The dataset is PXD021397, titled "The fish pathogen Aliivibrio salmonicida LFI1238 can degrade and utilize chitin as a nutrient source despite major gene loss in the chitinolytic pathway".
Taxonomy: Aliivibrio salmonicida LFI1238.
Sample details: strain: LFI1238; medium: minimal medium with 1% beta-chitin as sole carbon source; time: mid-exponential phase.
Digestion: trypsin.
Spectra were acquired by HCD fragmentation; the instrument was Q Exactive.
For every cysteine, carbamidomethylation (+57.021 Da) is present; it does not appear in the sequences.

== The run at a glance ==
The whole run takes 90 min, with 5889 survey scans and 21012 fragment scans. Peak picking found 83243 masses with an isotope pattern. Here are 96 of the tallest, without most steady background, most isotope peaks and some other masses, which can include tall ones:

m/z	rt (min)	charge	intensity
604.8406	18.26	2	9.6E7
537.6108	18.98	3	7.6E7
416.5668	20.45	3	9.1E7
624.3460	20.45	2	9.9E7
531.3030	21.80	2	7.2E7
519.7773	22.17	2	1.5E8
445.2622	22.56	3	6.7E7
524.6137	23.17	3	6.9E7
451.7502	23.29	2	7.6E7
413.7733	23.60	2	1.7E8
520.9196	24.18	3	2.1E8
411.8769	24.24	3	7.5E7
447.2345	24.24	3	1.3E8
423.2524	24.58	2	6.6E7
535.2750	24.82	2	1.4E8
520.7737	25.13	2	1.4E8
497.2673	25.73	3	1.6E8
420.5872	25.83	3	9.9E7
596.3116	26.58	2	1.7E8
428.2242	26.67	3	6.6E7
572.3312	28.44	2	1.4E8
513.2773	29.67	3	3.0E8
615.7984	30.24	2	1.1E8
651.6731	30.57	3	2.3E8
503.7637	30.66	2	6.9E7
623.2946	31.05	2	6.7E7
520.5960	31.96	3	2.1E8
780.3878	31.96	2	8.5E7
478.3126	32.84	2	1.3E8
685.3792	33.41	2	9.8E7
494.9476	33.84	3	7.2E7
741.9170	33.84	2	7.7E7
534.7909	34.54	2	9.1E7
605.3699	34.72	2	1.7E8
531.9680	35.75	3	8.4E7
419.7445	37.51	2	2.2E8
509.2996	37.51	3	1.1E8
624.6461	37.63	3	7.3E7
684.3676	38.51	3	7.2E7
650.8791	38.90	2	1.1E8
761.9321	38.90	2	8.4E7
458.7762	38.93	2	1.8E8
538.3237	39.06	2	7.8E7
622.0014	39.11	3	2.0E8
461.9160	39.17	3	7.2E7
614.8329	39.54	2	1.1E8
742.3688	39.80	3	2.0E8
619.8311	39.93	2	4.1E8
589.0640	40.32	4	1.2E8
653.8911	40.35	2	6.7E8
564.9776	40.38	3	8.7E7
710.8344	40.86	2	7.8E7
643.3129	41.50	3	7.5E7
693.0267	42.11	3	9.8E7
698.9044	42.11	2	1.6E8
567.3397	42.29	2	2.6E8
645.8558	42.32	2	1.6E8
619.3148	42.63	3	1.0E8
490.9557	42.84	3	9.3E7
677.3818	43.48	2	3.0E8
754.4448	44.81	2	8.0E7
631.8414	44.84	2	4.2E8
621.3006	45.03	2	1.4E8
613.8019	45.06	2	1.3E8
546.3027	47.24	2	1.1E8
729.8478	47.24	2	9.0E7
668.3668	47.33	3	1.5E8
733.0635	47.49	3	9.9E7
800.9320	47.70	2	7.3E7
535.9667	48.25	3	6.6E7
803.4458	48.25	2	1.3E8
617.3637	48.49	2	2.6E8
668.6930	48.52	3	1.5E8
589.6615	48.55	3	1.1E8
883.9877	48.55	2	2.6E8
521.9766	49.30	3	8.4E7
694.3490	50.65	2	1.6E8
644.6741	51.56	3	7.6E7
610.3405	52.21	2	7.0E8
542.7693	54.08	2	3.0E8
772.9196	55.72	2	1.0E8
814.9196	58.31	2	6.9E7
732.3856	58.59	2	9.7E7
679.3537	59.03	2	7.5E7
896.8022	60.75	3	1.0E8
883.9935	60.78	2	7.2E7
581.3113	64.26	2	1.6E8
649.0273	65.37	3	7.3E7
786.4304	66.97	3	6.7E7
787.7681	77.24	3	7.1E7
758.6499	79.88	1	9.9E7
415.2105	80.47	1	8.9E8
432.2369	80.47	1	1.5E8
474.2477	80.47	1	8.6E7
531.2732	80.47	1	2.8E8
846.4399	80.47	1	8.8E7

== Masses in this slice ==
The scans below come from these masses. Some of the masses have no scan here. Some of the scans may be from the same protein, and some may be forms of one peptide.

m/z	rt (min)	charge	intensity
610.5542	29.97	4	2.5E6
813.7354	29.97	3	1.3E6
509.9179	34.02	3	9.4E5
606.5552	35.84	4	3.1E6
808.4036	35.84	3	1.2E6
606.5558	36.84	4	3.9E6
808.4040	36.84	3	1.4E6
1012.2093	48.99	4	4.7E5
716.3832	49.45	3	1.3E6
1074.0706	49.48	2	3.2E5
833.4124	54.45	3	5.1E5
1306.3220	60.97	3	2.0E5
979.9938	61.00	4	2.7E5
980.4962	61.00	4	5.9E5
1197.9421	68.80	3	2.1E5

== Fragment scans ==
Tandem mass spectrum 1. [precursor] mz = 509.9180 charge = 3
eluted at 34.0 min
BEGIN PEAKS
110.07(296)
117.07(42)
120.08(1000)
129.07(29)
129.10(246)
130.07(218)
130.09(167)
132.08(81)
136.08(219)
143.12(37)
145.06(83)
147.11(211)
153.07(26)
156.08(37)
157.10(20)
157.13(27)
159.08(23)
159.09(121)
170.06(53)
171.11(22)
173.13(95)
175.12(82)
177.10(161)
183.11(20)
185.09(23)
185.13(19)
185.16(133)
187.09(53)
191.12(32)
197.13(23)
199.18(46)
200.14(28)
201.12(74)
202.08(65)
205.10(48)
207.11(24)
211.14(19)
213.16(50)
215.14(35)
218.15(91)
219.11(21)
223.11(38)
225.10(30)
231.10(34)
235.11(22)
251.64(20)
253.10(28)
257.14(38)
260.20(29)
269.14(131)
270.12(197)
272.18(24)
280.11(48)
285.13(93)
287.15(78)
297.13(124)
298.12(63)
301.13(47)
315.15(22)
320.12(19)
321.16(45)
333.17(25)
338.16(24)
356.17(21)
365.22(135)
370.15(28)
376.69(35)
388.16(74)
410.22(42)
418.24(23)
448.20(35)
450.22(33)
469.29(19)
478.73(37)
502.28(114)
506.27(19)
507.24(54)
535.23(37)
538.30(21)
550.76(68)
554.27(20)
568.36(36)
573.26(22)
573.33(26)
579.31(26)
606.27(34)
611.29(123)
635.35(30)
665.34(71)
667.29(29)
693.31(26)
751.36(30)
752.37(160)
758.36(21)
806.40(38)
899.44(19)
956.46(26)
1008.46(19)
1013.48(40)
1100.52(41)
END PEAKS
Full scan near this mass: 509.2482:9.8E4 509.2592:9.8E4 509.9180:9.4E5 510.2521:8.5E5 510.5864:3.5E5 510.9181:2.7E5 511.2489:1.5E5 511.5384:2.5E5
Fragment matches:
mz,ion
110.07,immonium H
117.07,int SG-28
120.08,immonium F
129.10,y(1)-18
130.09,y(1)-17
136.08,immonium Y
145.06,int SG
147.11,y(1)
159.09,immonium W
177.10,int GF-28
183.11,y(3)^2
191.12,int FA-28
200.14,y(2)-18
201.12,y(2)-17
202.08,int SGG
205.10,int GF
207.11,int FS-28
218.15,y(2)
219.11,int FA
235.11,int FS
251.64,y(4)^2
257.14,int HF-28
285.13,int HF
287.15,a(2)
297.13,b(2)-18
298.12,b(2)-17
301.13,int YH
315.15,b(2)
333.17,y(5)^2
356.17,int HFA
365.22,y(3)
370.15,int SYH-18
376.69,y(6)^2
388.16,int SYH
410.22,b(3)-18
448.20,int YHF
450.22,y(7)^2
478.73,y(8)^2
502.28,y(4)
507.24,y(9)^2
535.23,int FSYH
550.76,y(10)^2
554.27,b(5)-18
573.26,b(10)-18^2
611.29,b(6)-18
665.34,y(5)
752.37,y(6)
758.36,b(7)-18
899.44,y(7)
956.46,y(8)
1008.46,b(9)-18
1013.48,y(9)
1100.52,y(10)
Call: QWLSGGFSYHFAK, 99%

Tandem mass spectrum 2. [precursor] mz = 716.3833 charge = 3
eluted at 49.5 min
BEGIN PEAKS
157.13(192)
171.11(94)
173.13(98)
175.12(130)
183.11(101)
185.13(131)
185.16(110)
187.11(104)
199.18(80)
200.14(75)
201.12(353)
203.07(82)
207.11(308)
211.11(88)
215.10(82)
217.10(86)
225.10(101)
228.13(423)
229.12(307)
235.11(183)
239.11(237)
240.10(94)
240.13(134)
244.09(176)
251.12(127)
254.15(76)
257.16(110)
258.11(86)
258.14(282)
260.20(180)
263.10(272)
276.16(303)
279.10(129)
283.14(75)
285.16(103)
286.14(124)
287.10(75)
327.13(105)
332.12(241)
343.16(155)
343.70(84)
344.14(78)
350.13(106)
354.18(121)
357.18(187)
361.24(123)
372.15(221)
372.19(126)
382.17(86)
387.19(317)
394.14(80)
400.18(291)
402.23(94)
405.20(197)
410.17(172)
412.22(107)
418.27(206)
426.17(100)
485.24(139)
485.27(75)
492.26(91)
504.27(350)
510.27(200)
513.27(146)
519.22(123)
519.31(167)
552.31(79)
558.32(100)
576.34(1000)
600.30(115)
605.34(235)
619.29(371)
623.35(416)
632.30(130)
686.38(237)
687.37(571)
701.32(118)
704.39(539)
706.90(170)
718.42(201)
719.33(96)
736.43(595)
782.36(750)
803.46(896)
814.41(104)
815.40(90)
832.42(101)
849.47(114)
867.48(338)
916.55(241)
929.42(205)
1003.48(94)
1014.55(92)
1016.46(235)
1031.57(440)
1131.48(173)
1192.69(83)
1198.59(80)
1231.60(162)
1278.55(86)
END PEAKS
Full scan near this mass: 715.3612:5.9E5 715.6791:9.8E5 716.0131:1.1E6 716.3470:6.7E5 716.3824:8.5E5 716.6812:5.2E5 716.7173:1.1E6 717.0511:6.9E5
Fragment matches:
mz,ion
200.14,a(2)
201.12,y(4)-17^2
211.11,b(2)-17
228.13,b(2)
240.13,int SLG-18
258.14,int SLG
260.20,y(2)
285.16,int VQG
286.14,int GLD
343.16,int GGLD
343.70,y(7)-18^2
357.18,b(3)
361.24,y(3)
372.15,int NEQ
402.23,y(8)^2
418.27,y(4)
485.24,b(4)
519.22,int NEQF
519.31,y(5)
558.32,y(6)-18
576.34,y(6)
632.30,b(5)
686.38,y(7)-18
687.37,y(7)-17
701.32,b(6)-18
704.39,y(7)
719.33,b(6)
803.46,y(8)
814.41,b(7)-18
815.40,b(7)-17
832.42,b(7)
916.55,y(9)
1003.48,b(10)
1014.55,y(10)-17
1031.57,y(10)
1231.60,b(12)
Call: INEQFSLGGGLDIVQGTGTLK, 99%
Probable second peptide in the scan: ALSHTLLMFDSFYDVEEK (3+), giving b(2) 185.13, y(2) 276.16, y(3) 405.20, y(4) 504.27, b(5) 510.27, y(5) 619.29, b(6) 623.35, b(7) 736.43, y(6) 782.36, b(8) 867.48, y(7) 929.42, y(8) 1016.46, y(9) 1131.48, y(10) 1278.55

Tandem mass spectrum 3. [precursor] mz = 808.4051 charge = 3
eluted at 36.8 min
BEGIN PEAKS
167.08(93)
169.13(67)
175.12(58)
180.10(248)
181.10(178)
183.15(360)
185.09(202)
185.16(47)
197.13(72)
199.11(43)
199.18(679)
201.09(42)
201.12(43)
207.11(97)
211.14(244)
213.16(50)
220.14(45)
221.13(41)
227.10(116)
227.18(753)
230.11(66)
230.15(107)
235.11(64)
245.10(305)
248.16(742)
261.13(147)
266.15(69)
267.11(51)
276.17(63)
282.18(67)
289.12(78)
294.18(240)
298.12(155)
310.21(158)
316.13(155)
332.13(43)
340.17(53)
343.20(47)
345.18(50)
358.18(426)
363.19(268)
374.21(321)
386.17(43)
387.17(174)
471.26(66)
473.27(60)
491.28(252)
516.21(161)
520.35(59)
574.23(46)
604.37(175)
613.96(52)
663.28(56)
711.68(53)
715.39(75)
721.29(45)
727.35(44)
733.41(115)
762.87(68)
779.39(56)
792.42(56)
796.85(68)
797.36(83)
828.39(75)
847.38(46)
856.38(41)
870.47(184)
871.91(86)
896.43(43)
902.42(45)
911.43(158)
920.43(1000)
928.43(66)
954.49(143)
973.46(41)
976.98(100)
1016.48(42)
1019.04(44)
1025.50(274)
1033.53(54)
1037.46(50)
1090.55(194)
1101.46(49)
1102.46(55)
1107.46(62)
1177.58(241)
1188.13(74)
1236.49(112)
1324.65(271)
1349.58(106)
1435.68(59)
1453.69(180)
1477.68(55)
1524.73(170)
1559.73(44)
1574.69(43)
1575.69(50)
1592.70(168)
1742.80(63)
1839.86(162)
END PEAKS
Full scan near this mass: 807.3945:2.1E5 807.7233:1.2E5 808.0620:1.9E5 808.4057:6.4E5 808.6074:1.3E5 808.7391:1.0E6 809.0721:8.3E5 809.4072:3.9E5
Fragment matches:
mz,ion
167.08,int PS-18
183.15,int PL-28
185.09,int PS
199.18,a(2)
201.09,int AE
207.11,int FS-28
211.14,int PL
227.18,b(2)
230.15,y(2)-18
235.11,int FS
245.10,int M(+15.99)P
248.16,y(2)
261.13,int LM(+15.99)
267.11,int HE
298.12,int PSM-18
310.21,b(3)-64
316.13,int PSM
332.13,int MAE
345.18,y(3)-18
358.18,int LM(+15.99)P
363.19,y(3)
374.21,b(3)
387.17,int PSMA
471.26,b(4)
473.27,y(4)-18
491.28,y(4)
516.21,int PSMAE
520.35,b(5)-64
604.37,y(5)
663.28,int PSMAEF
715.39,y(6)-18
727.35,y(12)^2
733.41,y(6)
762.87,y(13)^2
828.39,y(14)^2
870.47,y(7)
871.91,y(15)^2
911.43,y(16)-18^2
920.43,y(16)^2
976.98,y(17)^2
1025.50,y(18)^2
1033.53,y(8)
1090.55,y(9)
1177.58,y(10)
1324.65,y(11)
1435.68,y(12)-18
1453.69,y(12)
1524.73,y(13)
1742.80,y(15)
1839.86,y(16)
Call: LLM(+15.99)PLPSMAEFSGYHEIKDTK, 99%

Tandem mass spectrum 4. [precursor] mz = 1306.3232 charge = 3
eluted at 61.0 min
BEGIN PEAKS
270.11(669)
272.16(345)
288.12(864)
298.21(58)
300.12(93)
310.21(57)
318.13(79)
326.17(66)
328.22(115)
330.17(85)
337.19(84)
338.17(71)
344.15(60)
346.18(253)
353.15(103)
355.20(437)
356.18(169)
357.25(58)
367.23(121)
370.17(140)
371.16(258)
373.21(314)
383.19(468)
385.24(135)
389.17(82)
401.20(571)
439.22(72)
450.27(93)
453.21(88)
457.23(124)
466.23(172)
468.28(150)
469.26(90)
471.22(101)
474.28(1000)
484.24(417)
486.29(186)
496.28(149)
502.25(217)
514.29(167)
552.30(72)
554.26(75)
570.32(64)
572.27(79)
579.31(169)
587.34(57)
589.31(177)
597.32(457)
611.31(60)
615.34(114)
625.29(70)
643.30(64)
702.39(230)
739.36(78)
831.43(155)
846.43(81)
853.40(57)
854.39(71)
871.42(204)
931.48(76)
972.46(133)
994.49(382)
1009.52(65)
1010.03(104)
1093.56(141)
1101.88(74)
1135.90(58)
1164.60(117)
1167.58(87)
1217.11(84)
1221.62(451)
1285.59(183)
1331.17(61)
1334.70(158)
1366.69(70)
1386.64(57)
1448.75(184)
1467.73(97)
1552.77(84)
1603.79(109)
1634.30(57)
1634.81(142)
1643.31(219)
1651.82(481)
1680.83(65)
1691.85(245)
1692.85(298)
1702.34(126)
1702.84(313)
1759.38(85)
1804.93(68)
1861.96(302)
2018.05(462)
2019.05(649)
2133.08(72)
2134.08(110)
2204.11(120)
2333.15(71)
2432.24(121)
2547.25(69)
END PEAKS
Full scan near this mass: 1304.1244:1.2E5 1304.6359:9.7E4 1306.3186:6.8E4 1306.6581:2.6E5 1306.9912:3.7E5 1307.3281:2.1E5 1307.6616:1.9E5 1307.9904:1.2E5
Fragment matches:
mz,ion
270.11,b(3)-18
272.16,int SAL
288.12,b(3)
298.21,int ALL
310.21,int LLT-18
328.22,int LLT
344.15,int DVE
346.18,y(3)
370.17,int PTGN
373.21,a(4)
383.19,b(4)-18
385.24,int SALL
401.20,b(4)
457.23,int LDVE
471.22,int PTGNT
474.28,y(4)
486.29,a(5)
496.28,b(5)-18
514.29,b(5)
572.27,int PTGNTT
587.34,a(6)
589.31,y(5)
597.32,b(6)-18
611.31,y(11)^2
615.34,b(6)
702.39,y(6)
831.43,y(7)
846.43,y(15)^2
931.48,y(17)^2
994.49,y(8)
1009.52,y(19)^2
1010.03,y(19)^2 isotope
1093.56,y(9)
1164.60,y(10)
1221.62,y(11)
1334.70,y(12)
1448.75,y(13)
1467.73,b(15)-18
1552.77,y(30)^2
1634.81,y(14)
1643.31,y(32)-17^2
1651.82,y(32)^2
1691.85,y(15)
1692.85,y(15) isotope
1702.34,y(33)^2
1702.84,y(33)^2 isotope
1804.93,y(16)
1861.96,y(17)
2018.05,y(19)
2019.05,y(19) isotope
2133.08,y(20)
2134.08,y(20) isotope
2204.11,y(21)
2333.15,y(22)
2547.25,y(24)
Call: ESALLTPTGNTTALDVEADGVGLGWNLGAVYELDKGNR, 99%

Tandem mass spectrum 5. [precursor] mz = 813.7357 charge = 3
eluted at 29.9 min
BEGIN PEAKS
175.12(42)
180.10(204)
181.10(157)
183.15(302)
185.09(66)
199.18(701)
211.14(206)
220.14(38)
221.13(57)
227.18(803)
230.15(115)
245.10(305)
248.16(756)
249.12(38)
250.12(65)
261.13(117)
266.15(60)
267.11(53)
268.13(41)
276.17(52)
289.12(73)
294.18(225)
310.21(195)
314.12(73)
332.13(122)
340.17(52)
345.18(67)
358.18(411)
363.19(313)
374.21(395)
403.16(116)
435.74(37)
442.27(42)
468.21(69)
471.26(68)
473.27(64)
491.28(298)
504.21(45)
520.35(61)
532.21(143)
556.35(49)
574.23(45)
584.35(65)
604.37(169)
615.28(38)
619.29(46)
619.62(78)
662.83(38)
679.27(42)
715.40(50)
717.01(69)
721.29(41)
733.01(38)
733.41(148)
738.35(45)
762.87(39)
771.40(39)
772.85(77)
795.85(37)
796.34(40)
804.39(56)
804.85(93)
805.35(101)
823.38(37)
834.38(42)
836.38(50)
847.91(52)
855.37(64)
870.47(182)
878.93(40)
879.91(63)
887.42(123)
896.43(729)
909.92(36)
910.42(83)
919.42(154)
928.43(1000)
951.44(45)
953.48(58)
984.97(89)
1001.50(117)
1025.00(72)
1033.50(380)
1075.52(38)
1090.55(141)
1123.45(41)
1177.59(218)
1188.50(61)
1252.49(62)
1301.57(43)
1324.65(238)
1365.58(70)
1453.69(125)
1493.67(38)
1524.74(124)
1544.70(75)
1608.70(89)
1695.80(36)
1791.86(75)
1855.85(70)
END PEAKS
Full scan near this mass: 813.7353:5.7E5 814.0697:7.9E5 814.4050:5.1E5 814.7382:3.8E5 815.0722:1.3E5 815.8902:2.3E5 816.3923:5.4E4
Against scan 3, this peptide measures about 15.99 Da heavier. Shared peaks include that scan's y(6), y(7), y(9), y(10), y(11), y(12), y(13) and y(13)^2. Shifted by that mass, divided by the ion's charge: scan 3's y(14)^2 to 836.38, y(15)^2 to 879.91, y(16) to 1855.85, y(16)^2 to 928.43, y(17)^2 to 984.97.
Fragment matches:
mz,ion
183.15,int PL-28
185.09,int PS
199.18,a(2)
211.14,int PL
227.18,b(2)
230.15,y(2)-18
245.10,int M(+15.99)P
248.16,y(2)
261.13,int LM(+15.99)
267.11,int HE
310.21,b(3)-64
314.12,int PSM(+15.99)-18
332.13,int PSM(+15.99)
345.18,y(3)-18
358.18,int LM(+15.99)P
363.19,y(3)
374.21,b(3)
403.16,int PSM(+15.99)A
435.74,y(7)^2
471.26,b(4)
473.27,y(4)-18
491.28,y(4)
520.35,b(5)-64
532.21,int PSM(+15.99)AE
556.35,a(5)
584.35,b(5)
604.37,y(5)
662.83,y(11)^2
679.27,int PSM(+15.99)AEF
715.40,y(6)-18
733.41,y(6)
738.35,y(19)^3
762.87,y(13)^2
804.39,y(14)-64^2
836.38,y(14)^2
847.91,y(15)-64^2
870.47,y(7)
879.91,y(15)^2
896.43,y(16)-64^2
919.42,y(16)-18^2
928.43,y(16)^2
984.97,y(17)^2
1001.50,y(18)-64^2
1033.50,y(18)^2
1090.55,y(9)
1177.59,y(10)
1324.65,y(11)
1453.69,y(12)
1524.74,y(13)
1791.86,y(16)-64
1855.85,y(16)
Call: LLM(+15.99)PLPSM(+15.99)AEFSGYHEIKDTK, 99%

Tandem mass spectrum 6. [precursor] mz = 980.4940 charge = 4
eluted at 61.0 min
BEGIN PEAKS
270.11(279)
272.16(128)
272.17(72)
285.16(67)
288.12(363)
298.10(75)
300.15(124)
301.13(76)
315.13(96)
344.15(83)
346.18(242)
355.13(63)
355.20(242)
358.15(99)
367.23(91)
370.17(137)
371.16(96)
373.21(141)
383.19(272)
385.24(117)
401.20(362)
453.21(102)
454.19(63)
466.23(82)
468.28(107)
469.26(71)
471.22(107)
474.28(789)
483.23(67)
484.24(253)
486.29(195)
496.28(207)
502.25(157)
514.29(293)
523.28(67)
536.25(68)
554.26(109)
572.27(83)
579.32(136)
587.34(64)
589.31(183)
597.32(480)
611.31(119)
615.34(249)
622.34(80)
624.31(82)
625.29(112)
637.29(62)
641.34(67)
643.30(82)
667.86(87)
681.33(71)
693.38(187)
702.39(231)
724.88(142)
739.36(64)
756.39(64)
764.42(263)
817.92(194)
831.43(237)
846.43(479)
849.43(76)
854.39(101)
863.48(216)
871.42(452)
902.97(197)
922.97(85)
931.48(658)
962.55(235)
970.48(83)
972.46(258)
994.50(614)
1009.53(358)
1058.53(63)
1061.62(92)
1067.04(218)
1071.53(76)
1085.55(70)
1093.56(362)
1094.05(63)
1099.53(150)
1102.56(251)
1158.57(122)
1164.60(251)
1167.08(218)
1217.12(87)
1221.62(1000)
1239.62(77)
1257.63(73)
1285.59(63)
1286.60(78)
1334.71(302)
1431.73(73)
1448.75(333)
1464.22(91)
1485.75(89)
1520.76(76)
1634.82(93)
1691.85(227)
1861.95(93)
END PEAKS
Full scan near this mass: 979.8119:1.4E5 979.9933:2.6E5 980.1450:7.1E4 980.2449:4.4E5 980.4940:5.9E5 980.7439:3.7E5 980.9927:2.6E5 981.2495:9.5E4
Fragment matches:
mz,ion
270.11,b(3)-18
272.16,int SAL
285.16,int NLG
288.12,b(3)
300.15,int TPT
301.13,int WN
344.15,int DVE
346.18,y(3)
358.15,int GWN
370.17,int PTGN
373.21,a(4)
383.19,b(4)-18
385.24,int SALL
401.20,b(4)
474.28,y(4)
486.29,a(5)
496.28,b(5)-18
514.29,b(5)
572.27,int PTGNTT
587.34,a(6)
589.31,y(5)
597.32,b(6)-18
611.31,y(11)^2
615.34,b(6)
667.86,y(12)^2
702.39,y(6)
724.88,y(13)^2
817.92,y(14)^2
831.43,y(7)
846.43,y(15)^2
902.97,y(16)^2
922.97,y(17)-17^2
931.48,y(17)^2
994.50,y(8)
1009.53,y(19)^2
1058.53,y(20)-17^2
1067.04,y(20)^2
1085.55,b(11)
1093.56,y(9)
1094.05,y(21)-17^2
1102.56,y(21)^2
1158.57,y(22)-17^2
1164.60,y(10)
1167.08,y(22)^2
1221.62,y(11)
1239.62,b(13)-18
1257.63,b(13)
1334.71,y(12)
1431.73,y(13)-17
1448.75,y(13)
1485.75,b(15)
1634.82,y(14)
1691.85,y(15)
1861.95,y(17)
Call: ESALLTPTGNTTALDVEADGVGLGWNLGAVYELDKGNR at M+2, 99%

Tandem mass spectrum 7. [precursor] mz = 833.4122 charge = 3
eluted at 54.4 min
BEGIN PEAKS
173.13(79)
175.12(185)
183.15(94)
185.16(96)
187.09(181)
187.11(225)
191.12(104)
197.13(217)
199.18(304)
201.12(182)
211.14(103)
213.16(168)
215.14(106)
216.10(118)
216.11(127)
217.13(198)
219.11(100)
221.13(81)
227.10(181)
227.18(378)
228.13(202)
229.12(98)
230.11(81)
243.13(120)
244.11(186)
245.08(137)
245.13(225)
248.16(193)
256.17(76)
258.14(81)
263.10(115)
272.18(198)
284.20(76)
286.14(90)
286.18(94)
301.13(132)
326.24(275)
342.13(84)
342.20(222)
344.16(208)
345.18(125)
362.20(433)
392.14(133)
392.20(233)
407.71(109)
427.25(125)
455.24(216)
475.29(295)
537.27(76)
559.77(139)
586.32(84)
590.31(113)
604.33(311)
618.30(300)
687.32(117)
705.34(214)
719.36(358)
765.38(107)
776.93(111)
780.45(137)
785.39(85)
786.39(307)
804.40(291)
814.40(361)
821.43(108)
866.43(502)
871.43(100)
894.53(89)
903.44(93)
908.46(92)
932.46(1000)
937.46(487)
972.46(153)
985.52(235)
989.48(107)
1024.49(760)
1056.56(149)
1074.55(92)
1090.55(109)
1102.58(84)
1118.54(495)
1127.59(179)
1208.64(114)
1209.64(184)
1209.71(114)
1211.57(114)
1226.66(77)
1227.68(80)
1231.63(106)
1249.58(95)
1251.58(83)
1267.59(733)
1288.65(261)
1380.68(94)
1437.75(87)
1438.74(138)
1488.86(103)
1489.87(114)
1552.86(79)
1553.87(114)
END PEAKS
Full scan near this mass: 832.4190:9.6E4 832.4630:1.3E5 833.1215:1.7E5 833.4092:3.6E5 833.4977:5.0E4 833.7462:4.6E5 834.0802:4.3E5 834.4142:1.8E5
Fragment matches:
mz,ion
187.11,int SV
191.12,a(2)
215.14,int EL-28
216.10,int NT
216.11,int GW-28
219.11,b(2)
228.13,int VQ
243.13,int EL
244.11,int GW
245.08,int DE
248.16,y(2)
263.10,int FD
301.13,int HY
344.16,b(6)-18^2
345.18,y(3)-17
362.20,y(3)
392.14,int FDE
427.25,a(4)
455.24,b(4)
475.29,y(4)
559.77,b(9)^2
586.32,y(5)-18
590.31,a(5)
604.33,y(5)
618.30,b(5)
687.32,b(6)-18
705.34,b(6)
719.36,y(6)
786.39,b(7)-18
804.40,b(7)
866.43,y(7)
932.46,b(8)
937.46,y(8)
1024.49,y(9)
1090.55,a(9)
1118.54,b(9)
1231.63,b(10)
1249.58,y(11)-18
1267.59,y(11)
1288.65,b(11)
1380.68,y(12)
Call: FAVHYSVQWIGWSAFDELNTK, 99%

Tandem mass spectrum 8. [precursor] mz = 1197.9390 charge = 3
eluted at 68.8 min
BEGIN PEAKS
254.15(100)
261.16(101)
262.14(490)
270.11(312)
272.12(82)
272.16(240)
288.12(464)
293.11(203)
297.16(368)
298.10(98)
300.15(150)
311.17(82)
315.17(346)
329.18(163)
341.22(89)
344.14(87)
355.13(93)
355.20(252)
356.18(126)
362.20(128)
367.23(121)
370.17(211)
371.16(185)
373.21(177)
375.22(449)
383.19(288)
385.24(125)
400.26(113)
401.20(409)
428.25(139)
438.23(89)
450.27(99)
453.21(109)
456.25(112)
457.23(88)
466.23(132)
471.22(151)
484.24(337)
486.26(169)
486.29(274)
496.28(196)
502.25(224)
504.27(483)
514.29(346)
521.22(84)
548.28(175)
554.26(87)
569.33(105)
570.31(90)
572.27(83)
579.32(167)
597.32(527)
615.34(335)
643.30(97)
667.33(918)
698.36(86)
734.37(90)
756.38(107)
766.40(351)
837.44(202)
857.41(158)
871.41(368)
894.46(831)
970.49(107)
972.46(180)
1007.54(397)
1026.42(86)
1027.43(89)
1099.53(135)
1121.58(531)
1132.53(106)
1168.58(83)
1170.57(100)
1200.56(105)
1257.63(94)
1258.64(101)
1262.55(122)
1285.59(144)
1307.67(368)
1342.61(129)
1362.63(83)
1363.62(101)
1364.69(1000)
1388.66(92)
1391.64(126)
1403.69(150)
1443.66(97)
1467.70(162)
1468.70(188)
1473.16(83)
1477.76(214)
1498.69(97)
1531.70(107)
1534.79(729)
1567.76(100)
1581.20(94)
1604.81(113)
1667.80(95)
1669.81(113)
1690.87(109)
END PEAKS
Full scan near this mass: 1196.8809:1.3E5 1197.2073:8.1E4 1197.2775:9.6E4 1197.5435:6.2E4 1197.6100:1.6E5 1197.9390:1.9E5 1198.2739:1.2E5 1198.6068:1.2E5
Fragment matches:
mz,ion
254.15,int SAL-18
262.14,y(2)
270.11,b(3)-18
272.12,int DGV
272.16,int SAL
288.12,b(3)
293.11,int YE
300.15,int TPT
341.22,int LGAV
344.14,int DVE
370.17,int PTGN
373.21,a(4)
375.22,y(3)
383.19,b(4)-18
385.24,int SALL
401.20,b(4)
457.23,int LDVE
471.22,int PTGNT
486.26,y(4)-18
486.29,a(5)
496.28,b(5)-18
504.27,y(4)
514.29,b(5)
521.22,int YELD
572.27,int PTGNTT
597.32,b(6)-18
615.34,b(6)
667.33,y(5)
766.40,y(6)
837.44,y(7)
894.46,y(8)
1007.54,y(9)
1121.58,y(10)
1168.58,b(12)-18
1257.63,b(13)
1258.64,b(13) isotope
1307.67,y(11)
1364.69,y(12)
1477.76,y(13)
1534.79,y(14)
1690.87,y(16)
Call: ESALLTPTGNTTALDVEADGVGLGWNLGAVYELDK at M+2, 99%

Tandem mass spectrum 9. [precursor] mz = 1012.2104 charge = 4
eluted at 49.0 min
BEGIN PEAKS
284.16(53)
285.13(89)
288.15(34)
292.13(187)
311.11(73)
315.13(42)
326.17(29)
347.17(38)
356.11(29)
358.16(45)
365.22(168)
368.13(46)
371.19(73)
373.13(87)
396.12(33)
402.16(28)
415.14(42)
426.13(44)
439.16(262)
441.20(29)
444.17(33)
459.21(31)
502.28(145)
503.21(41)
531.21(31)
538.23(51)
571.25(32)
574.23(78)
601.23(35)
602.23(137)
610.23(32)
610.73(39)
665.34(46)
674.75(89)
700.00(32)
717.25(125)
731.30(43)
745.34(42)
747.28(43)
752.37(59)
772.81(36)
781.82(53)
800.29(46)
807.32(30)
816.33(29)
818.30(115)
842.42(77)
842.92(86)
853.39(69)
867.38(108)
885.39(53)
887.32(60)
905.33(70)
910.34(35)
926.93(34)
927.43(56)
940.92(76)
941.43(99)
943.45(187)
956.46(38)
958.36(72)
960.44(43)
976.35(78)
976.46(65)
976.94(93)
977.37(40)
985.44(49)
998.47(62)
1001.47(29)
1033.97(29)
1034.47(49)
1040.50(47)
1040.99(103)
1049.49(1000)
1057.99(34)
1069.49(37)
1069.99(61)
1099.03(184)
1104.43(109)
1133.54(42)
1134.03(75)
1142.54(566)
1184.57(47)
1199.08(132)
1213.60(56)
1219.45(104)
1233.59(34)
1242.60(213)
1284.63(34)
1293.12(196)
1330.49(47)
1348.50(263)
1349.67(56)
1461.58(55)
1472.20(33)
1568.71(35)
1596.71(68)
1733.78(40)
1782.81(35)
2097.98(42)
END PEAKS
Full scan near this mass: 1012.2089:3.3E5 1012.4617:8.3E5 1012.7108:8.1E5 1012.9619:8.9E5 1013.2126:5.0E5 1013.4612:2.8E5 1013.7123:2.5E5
Relative to scan 1, this peptide measures about 2518.08 Da heavier. Shared peaks include scan 1's y(3), y(4), y(5), y(6) and y(8).
Fragment matches:
mz,ion
284.16,int SVP
285.13,int HF
288.15,int SIS
292.13,b(3)
311.11,int YM(+15.99)
315.13,int AQD
358.16,int DEL
365.22,y(3)
368.13,int GYM(+15.99)
373.13,int QDE
402.16,int SAQD
415.14,int PDSD
426.13,int M(+15.99)YD
439.16,b(4)
444.17,int AQDE
459.21,int DELT
502.28,y(4)
538.23,b(5)-64
571.25,int PDSDR
574.23,a(5)
602.23,b(5)
665.34,y(5)
700.00,y(18)^3
717.25,b(6)
752.37,y(6)
800.29,b(7)-18
818.30,b(7)
842.42,y(14)^2
842.92,y(14)^2 isotope
887.32,b(8)-18
905.33,b(8)
943.45,y(16)^2
956.46,y(8)
958.36,b(9)-18
1040.99,y(18)-17^2
1049.49,y(18)^2
1099.03,y(19)^2
1104.43,b(10)
1133.54,y(20)-18^2
1134.03,y(20)-17^2
1142.54,y(20)^2
1199.08,y(21)^2
1213.60,y(11)
1219.45,b(11)
1233.59,y(22)-18^2
1242.60,y(22)^2
1293.12,y(23)^2
1330.49,b(12)-18
1348.50,b(12)
1349.67,y(24)^2
1461.58,b(13)
2097.98,y(18)
Call: AGYM(+15.99)YDTSAQDELTSISVPDSDRQWLSGGFSYHFAK, 99%

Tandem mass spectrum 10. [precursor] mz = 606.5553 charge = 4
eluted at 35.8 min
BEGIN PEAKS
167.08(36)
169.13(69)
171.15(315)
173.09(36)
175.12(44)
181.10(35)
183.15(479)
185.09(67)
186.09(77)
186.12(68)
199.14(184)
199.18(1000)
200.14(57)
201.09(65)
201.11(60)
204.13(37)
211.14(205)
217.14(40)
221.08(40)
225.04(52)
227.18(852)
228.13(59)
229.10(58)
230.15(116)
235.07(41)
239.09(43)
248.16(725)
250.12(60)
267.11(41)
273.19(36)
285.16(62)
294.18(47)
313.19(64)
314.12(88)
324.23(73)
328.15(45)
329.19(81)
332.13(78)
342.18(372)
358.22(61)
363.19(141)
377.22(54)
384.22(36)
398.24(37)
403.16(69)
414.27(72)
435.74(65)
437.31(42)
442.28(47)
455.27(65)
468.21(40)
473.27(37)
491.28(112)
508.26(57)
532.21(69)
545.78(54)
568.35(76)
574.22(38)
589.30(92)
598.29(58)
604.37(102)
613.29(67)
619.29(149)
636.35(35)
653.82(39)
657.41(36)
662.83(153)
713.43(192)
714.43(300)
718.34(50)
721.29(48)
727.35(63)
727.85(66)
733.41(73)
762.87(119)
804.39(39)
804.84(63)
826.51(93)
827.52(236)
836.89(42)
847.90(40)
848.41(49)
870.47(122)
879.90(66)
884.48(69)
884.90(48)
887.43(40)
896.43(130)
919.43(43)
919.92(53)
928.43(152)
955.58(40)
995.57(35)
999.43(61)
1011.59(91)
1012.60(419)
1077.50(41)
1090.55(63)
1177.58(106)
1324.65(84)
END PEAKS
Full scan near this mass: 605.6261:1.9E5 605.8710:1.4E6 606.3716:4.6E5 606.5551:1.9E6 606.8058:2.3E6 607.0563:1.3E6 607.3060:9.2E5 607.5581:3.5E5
The same neutral mass as scan 3, at another charge. A modification may sit on another residue here, which would move the fragments between the two sites. Recurring here: that scan's y(5), y(6), y(7), y(9), y(10), y(11), y(12)^2 and y(13)^2.
Fragment matches:
mz,ion
167.08,int PS-18
173.09,y(3)-18^2
183.15,int PL-28
185.09,int PS
199.18,a(2)
201.09,int AE
201.11,int MP-28
211.14,int PL
227.18,b(2)
229.10,int MP
230.15,y(2)-18
235.07,int SM(+15.99)
248.16,y(2)
267.11,int HE
314.12,int PSM(+15.99)-18
332.13,int PSM(+15.99)
342.18,int LMP
358.22,b(3)
363.19,y(3)
403.16,int PSM(+15.99)A
435.74,y(7)^2
455.27,b(4)
473.27,y(4)-18
491.28,y(4)
508.26,y(8)-18^2
532.21,int PSM(+15.99)AE
545.78,y(9)^2
568.35,b(5)
589.30,y(10)^2
604.37,y(5)
619.29,y(16)^3
653.82,y(11)-18^2
662.83,y(11)^2
718.34,y(12)-18^2
727.35,y(12)^2
727.85,y(12)^2 isotope
733.41,y(6)
762.87,y(13)^2
836.89,b(15)-18^2
847.90,y(15)-64^2
848.41,y(15)-64^2 isotope
870.47,y(7)
879.90,y(15)^2
896.43,y(16)-64^2
919.43,y(16)-18^2
919.92,y(16)-17^2
928.43,y(16)^2
1090.55,y(9)
1177.58,y(10)
1324.65,y(11)
Call: LLMPLPSM(+15.99)AEFSGYHEIKDTK, 99%
Probable second peptide in the scan: VVGQLGTILGPR (2+), giving y(1) 175.12, b(2) 199.14, y(3) 329.19, b(4) 384.22, y(4) 442.28, y(7) 713.43, y(8) 826.51, y(10) 1011.59

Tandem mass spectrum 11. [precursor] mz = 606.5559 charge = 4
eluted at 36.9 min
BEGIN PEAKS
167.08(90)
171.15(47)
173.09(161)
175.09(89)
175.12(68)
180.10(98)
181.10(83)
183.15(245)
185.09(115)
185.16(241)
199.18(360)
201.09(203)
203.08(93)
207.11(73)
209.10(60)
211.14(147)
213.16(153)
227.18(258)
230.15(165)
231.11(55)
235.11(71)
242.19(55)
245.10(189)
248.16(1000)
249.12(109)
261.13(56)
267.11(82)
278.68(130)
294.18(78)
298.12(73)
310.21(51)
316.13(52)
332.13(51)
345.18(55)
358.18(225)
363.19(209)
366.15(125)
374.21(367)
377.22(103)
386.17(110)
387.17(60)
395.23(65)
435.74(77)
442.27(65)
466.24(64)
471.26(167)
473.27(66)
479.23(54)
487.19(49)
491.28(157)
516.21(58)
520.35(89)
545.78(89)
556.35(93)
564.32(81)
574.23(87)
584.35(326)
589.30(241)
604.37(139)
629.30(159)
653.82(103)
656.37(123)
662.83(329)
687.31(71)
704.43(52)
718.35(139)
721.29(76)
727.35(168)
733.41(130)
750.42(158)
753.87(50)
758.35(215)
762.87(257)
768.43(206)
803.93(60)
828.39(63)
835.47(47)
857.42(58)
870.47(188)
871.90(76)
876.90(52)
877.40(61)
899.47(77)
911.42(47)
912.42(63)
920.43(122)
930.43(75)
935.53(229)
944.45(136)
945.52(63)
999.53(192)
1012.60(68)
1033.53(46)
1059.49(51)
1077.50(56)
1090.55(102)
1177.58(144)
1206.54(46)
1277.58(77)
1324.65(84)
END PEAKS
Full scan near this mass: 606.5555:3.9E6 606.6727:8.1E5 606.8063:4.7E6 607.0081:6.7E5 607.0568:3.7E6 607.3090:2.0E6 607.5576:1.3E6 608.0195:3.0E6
The same neutral mass as scan 3, in a different charge state and at about the same time. Recurring here: that scan's y(9), y(10), y(11), y(12)^2, y(13)^2, y(14)^2, y(15)^2 and y(16)^2.
Fragment matches:
mz,ion
167.08,int PS-18
173.09,y(3)-18^2
175.09,int MA-28
183.15,int PL-28
185.09,int PS
199.18,a(2)
201.09,int AE
203.08,int MA
207.11,int FS-28
211.14,int PL
227.18,b(2)
230.15,y(2)-18
235.11,int FS
242.19,int IK
245.10,int M(+15.99)P
248.16,y(2)
261.13,int LM(+15.99)
267.11,int HE
298.12,int PSM-18
310.21,b(3)-64
316.13,int PSM
332.13,int MAE
345.18,y(3)-18
358.18,int LM(+15.99)P
363.19,y(3)
374.21,b(3)
387.17,int PSMA
395.23,int PLPS
435.74,y(7)^2
471.26,b(4)
473.27,y(4)-18
487.19,int GYHE
491.28,y(4)
516.21,int PSMAE
520.35,b(5)-64
545.78,y(9)^2
556.35,a(5)
584.35,b(5)
589.30,y(10)^2
604.37,y(5)
653.82,y(11)-18^2
662.83,y(11)^2
704.43,b(7)-64
718.35,y(12)-18^2
727.35,y(12)^2
733.41,y(6)
750.42,b(7)-18
753.87,y(13)-18^2
762.87,y(13)^2
768.43,b(7)
828.39,y(14)^2
835.47,b(8)-64
870.47,y(7)
871.90,y(15)^2
899.47,b(8)
911.42,y(16)-18^2
920.43,y(16)^2
1033.53,y(8)
1090.55,y(9)
1177.58,y(10)
1324.65,y(11)
Call: LLM(+15.99)PLPSMAEFSGYHEIKDTK, 99%
Probable second peptide in the scan: AHPSLLSGLSVEYYGAR (3+), giving y(1) 175.12, b(2) 209.10, y(4) 466.24, y(5) 629.30, y(6) 758.35, y(7) 857.42, y(8) 944.45

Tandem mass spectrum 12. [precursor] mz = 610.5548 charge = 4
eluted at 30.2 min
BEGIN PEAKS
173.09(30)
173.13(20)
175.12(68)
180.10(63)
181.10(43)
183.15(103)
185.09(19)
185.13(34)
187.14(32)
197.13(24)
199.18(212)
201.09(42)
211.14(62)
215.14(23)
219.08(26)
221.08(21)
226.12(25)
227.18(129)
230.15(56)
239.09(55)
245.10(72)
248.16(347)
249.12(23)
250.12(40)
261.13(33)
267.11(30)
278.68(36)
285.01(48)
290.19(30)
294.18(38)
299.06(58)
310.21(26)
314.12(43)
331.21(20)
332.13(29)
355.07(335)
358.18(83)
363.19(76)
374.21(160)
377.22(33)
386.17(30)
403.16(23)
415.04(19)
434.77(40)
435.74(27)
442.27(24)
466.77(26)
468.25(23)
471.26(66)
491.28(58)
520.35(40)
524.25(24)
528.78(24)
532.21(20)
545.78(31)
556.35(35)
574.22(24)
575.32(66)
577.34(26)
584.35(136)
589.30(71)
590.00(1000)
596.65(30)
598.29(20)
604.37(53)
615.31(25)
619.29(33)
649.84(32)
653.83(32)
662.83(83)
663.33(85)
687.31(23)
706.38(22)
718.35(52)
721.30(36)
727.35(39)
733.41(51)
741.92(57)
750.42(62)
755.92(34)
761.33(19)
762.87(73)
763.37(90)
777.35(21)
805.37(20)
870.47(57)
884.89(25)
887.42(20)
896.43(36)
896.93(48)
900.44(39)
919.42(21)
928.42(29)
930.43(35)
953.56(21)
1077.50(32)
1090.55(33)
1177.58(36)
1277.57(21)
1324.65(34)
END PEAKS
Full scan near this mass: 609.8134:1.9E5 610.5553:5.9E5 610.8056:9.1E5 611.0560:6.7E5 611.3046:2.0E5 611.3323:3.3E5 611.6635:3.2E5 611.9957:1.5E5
Same neutral mass as scan 5, in a different charge state and at about the same time. Recurring here: that scan's y(7), y(7)^2, y(9), y(10), y(11), y(11)^2, y(13)^2 and y(16)^2.
Fragment matches:
mz,ion
173.09,y(3)-18^2
199.18,a(2)
227.18,b(2)
230.15,y(2)-18
248.16,y(2)
310.21,b(3)-64
314.12,int PSM(+15.99)-18
332.13,int PSM(+15.99)
358.18,int LM(+15.99)P
363.19,y(3)
374.21,b(3)
403.16,int PSM(+15.99)A
435.74,y(7)^2
471.26,b(4)
491.28,y(4)
520.35,b(5)-64
532.21,int PSM(+15.99)AE
545.78,y(9)^2
556.35,a(5)
584.35,b(5)
589.30,y(10)^2
604.37,y(5)
619.29,y(16)^3
653.83,y(11)-18^2
662.83,y(11)^2
663.33,y(11)^2 isotope
718.35,y(12)-18^2
727.35,y(12)^2
733.41,y(6)
750.42,b(7)-18
762.87,y(13)^2
763.37,y(13)^2 isotope
870.47,y(7)
896.43,y(16)-64^2
896.93,y(16)-64^2 isotope
919.42,y(16)-18^2
928.42,y(16)^2
1090.55,y(9)
1177.58,y(10)
1324.65,y(11)
Call: LLM(+15.99)PLPSM(+15.99)AEFSGYHEIKDTK, 99%

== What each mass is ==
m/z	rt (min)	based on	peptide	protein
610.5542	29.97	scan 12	LLM(+15.99)PLPSM(+15.99)AEFSGYHEIKDTK	Outer membrane protein transport protein (B6EJ27)
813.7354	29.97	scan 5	LLM(+15.99)PLPSM(+15.99)AEFSGYHEIKDTK	Outer membrane protein transport protein (B6EJ27)
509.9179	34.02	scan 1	QWLSGGFSYHFAK	Outer membrane protein transport protein (B6EJ27)
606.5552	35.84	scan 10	LLMPLPSM(+15.99)AEFSGYHEIKDTK	Outer membrane protein transport protein (B6EJ27)
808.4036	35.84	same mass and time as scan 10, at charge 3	LLMPLPSM(+15.99)AEFSGYHEIKDTK	Outer membrane protein transport protein (B6EJ27)
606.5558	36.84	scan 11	LLM(+15.99)PLPSMAEFSGYHEIKDTK	Outer membrane protein transport protein (B6EJ27)
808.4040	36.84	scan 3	LLM(+15.99)PLPSMAEFSGYHEIKDTK	Outer membrane protein transport protein (B6EJ27)
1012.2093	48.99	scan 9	AGYM(+15.99)YDTSAQDELTSISVPDSDRQWLSGGFSYHFAK	Outer membrane protein transport protein (B6EJ27)
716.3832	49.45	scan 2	INEQFSLGGGLDIVQGTGTLK	Outer membrane protein transport protein (B6EJ27)
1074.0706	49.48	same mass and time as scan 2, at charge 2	INEQFSLGGGLDIVQGTGTLK	Outer membrane protein transport protein (B6EJ27)
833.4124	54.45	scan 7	FAVHYSVQWIGWSAFDELNTK	Outer membrane protein transport protein (B6EJ27)
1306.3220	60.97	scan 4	ESALLTPTGNTTALDVEADGVGLGWNLGAVYELDKGNR	Outer membrane protein transport protein (B6EJ27)
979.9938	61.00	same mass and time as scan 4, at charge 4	ESALLTPTGNTTALDVEADGVGLGWNLGAVYELDKGNR	Outer membrane protein transport protein (B6EJ27)
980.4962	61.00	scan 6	ESALLTPTGNTTALDVEADGVGLGWNLGAVYELDKGNR at M+2	Outer membrane protein transport protein (B6EJ27)
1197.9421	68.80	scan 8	ESALLTPTGNTTALDVEADGVGLGWNLGAVYELDK at M+2	Outer membrane protein transport protein (B6EJ27)

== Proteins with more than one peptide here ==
- Scans 1, 2, 3, 4, 5, 6, 7, 8, 9, 10, 11 and 12: 7 peptides of Outer membrane protein transport protein (VSAL_I2269, B6EJ27). These scans cover residues 168-188, 190-227, 260-301 and 333-368 of its 415 residues.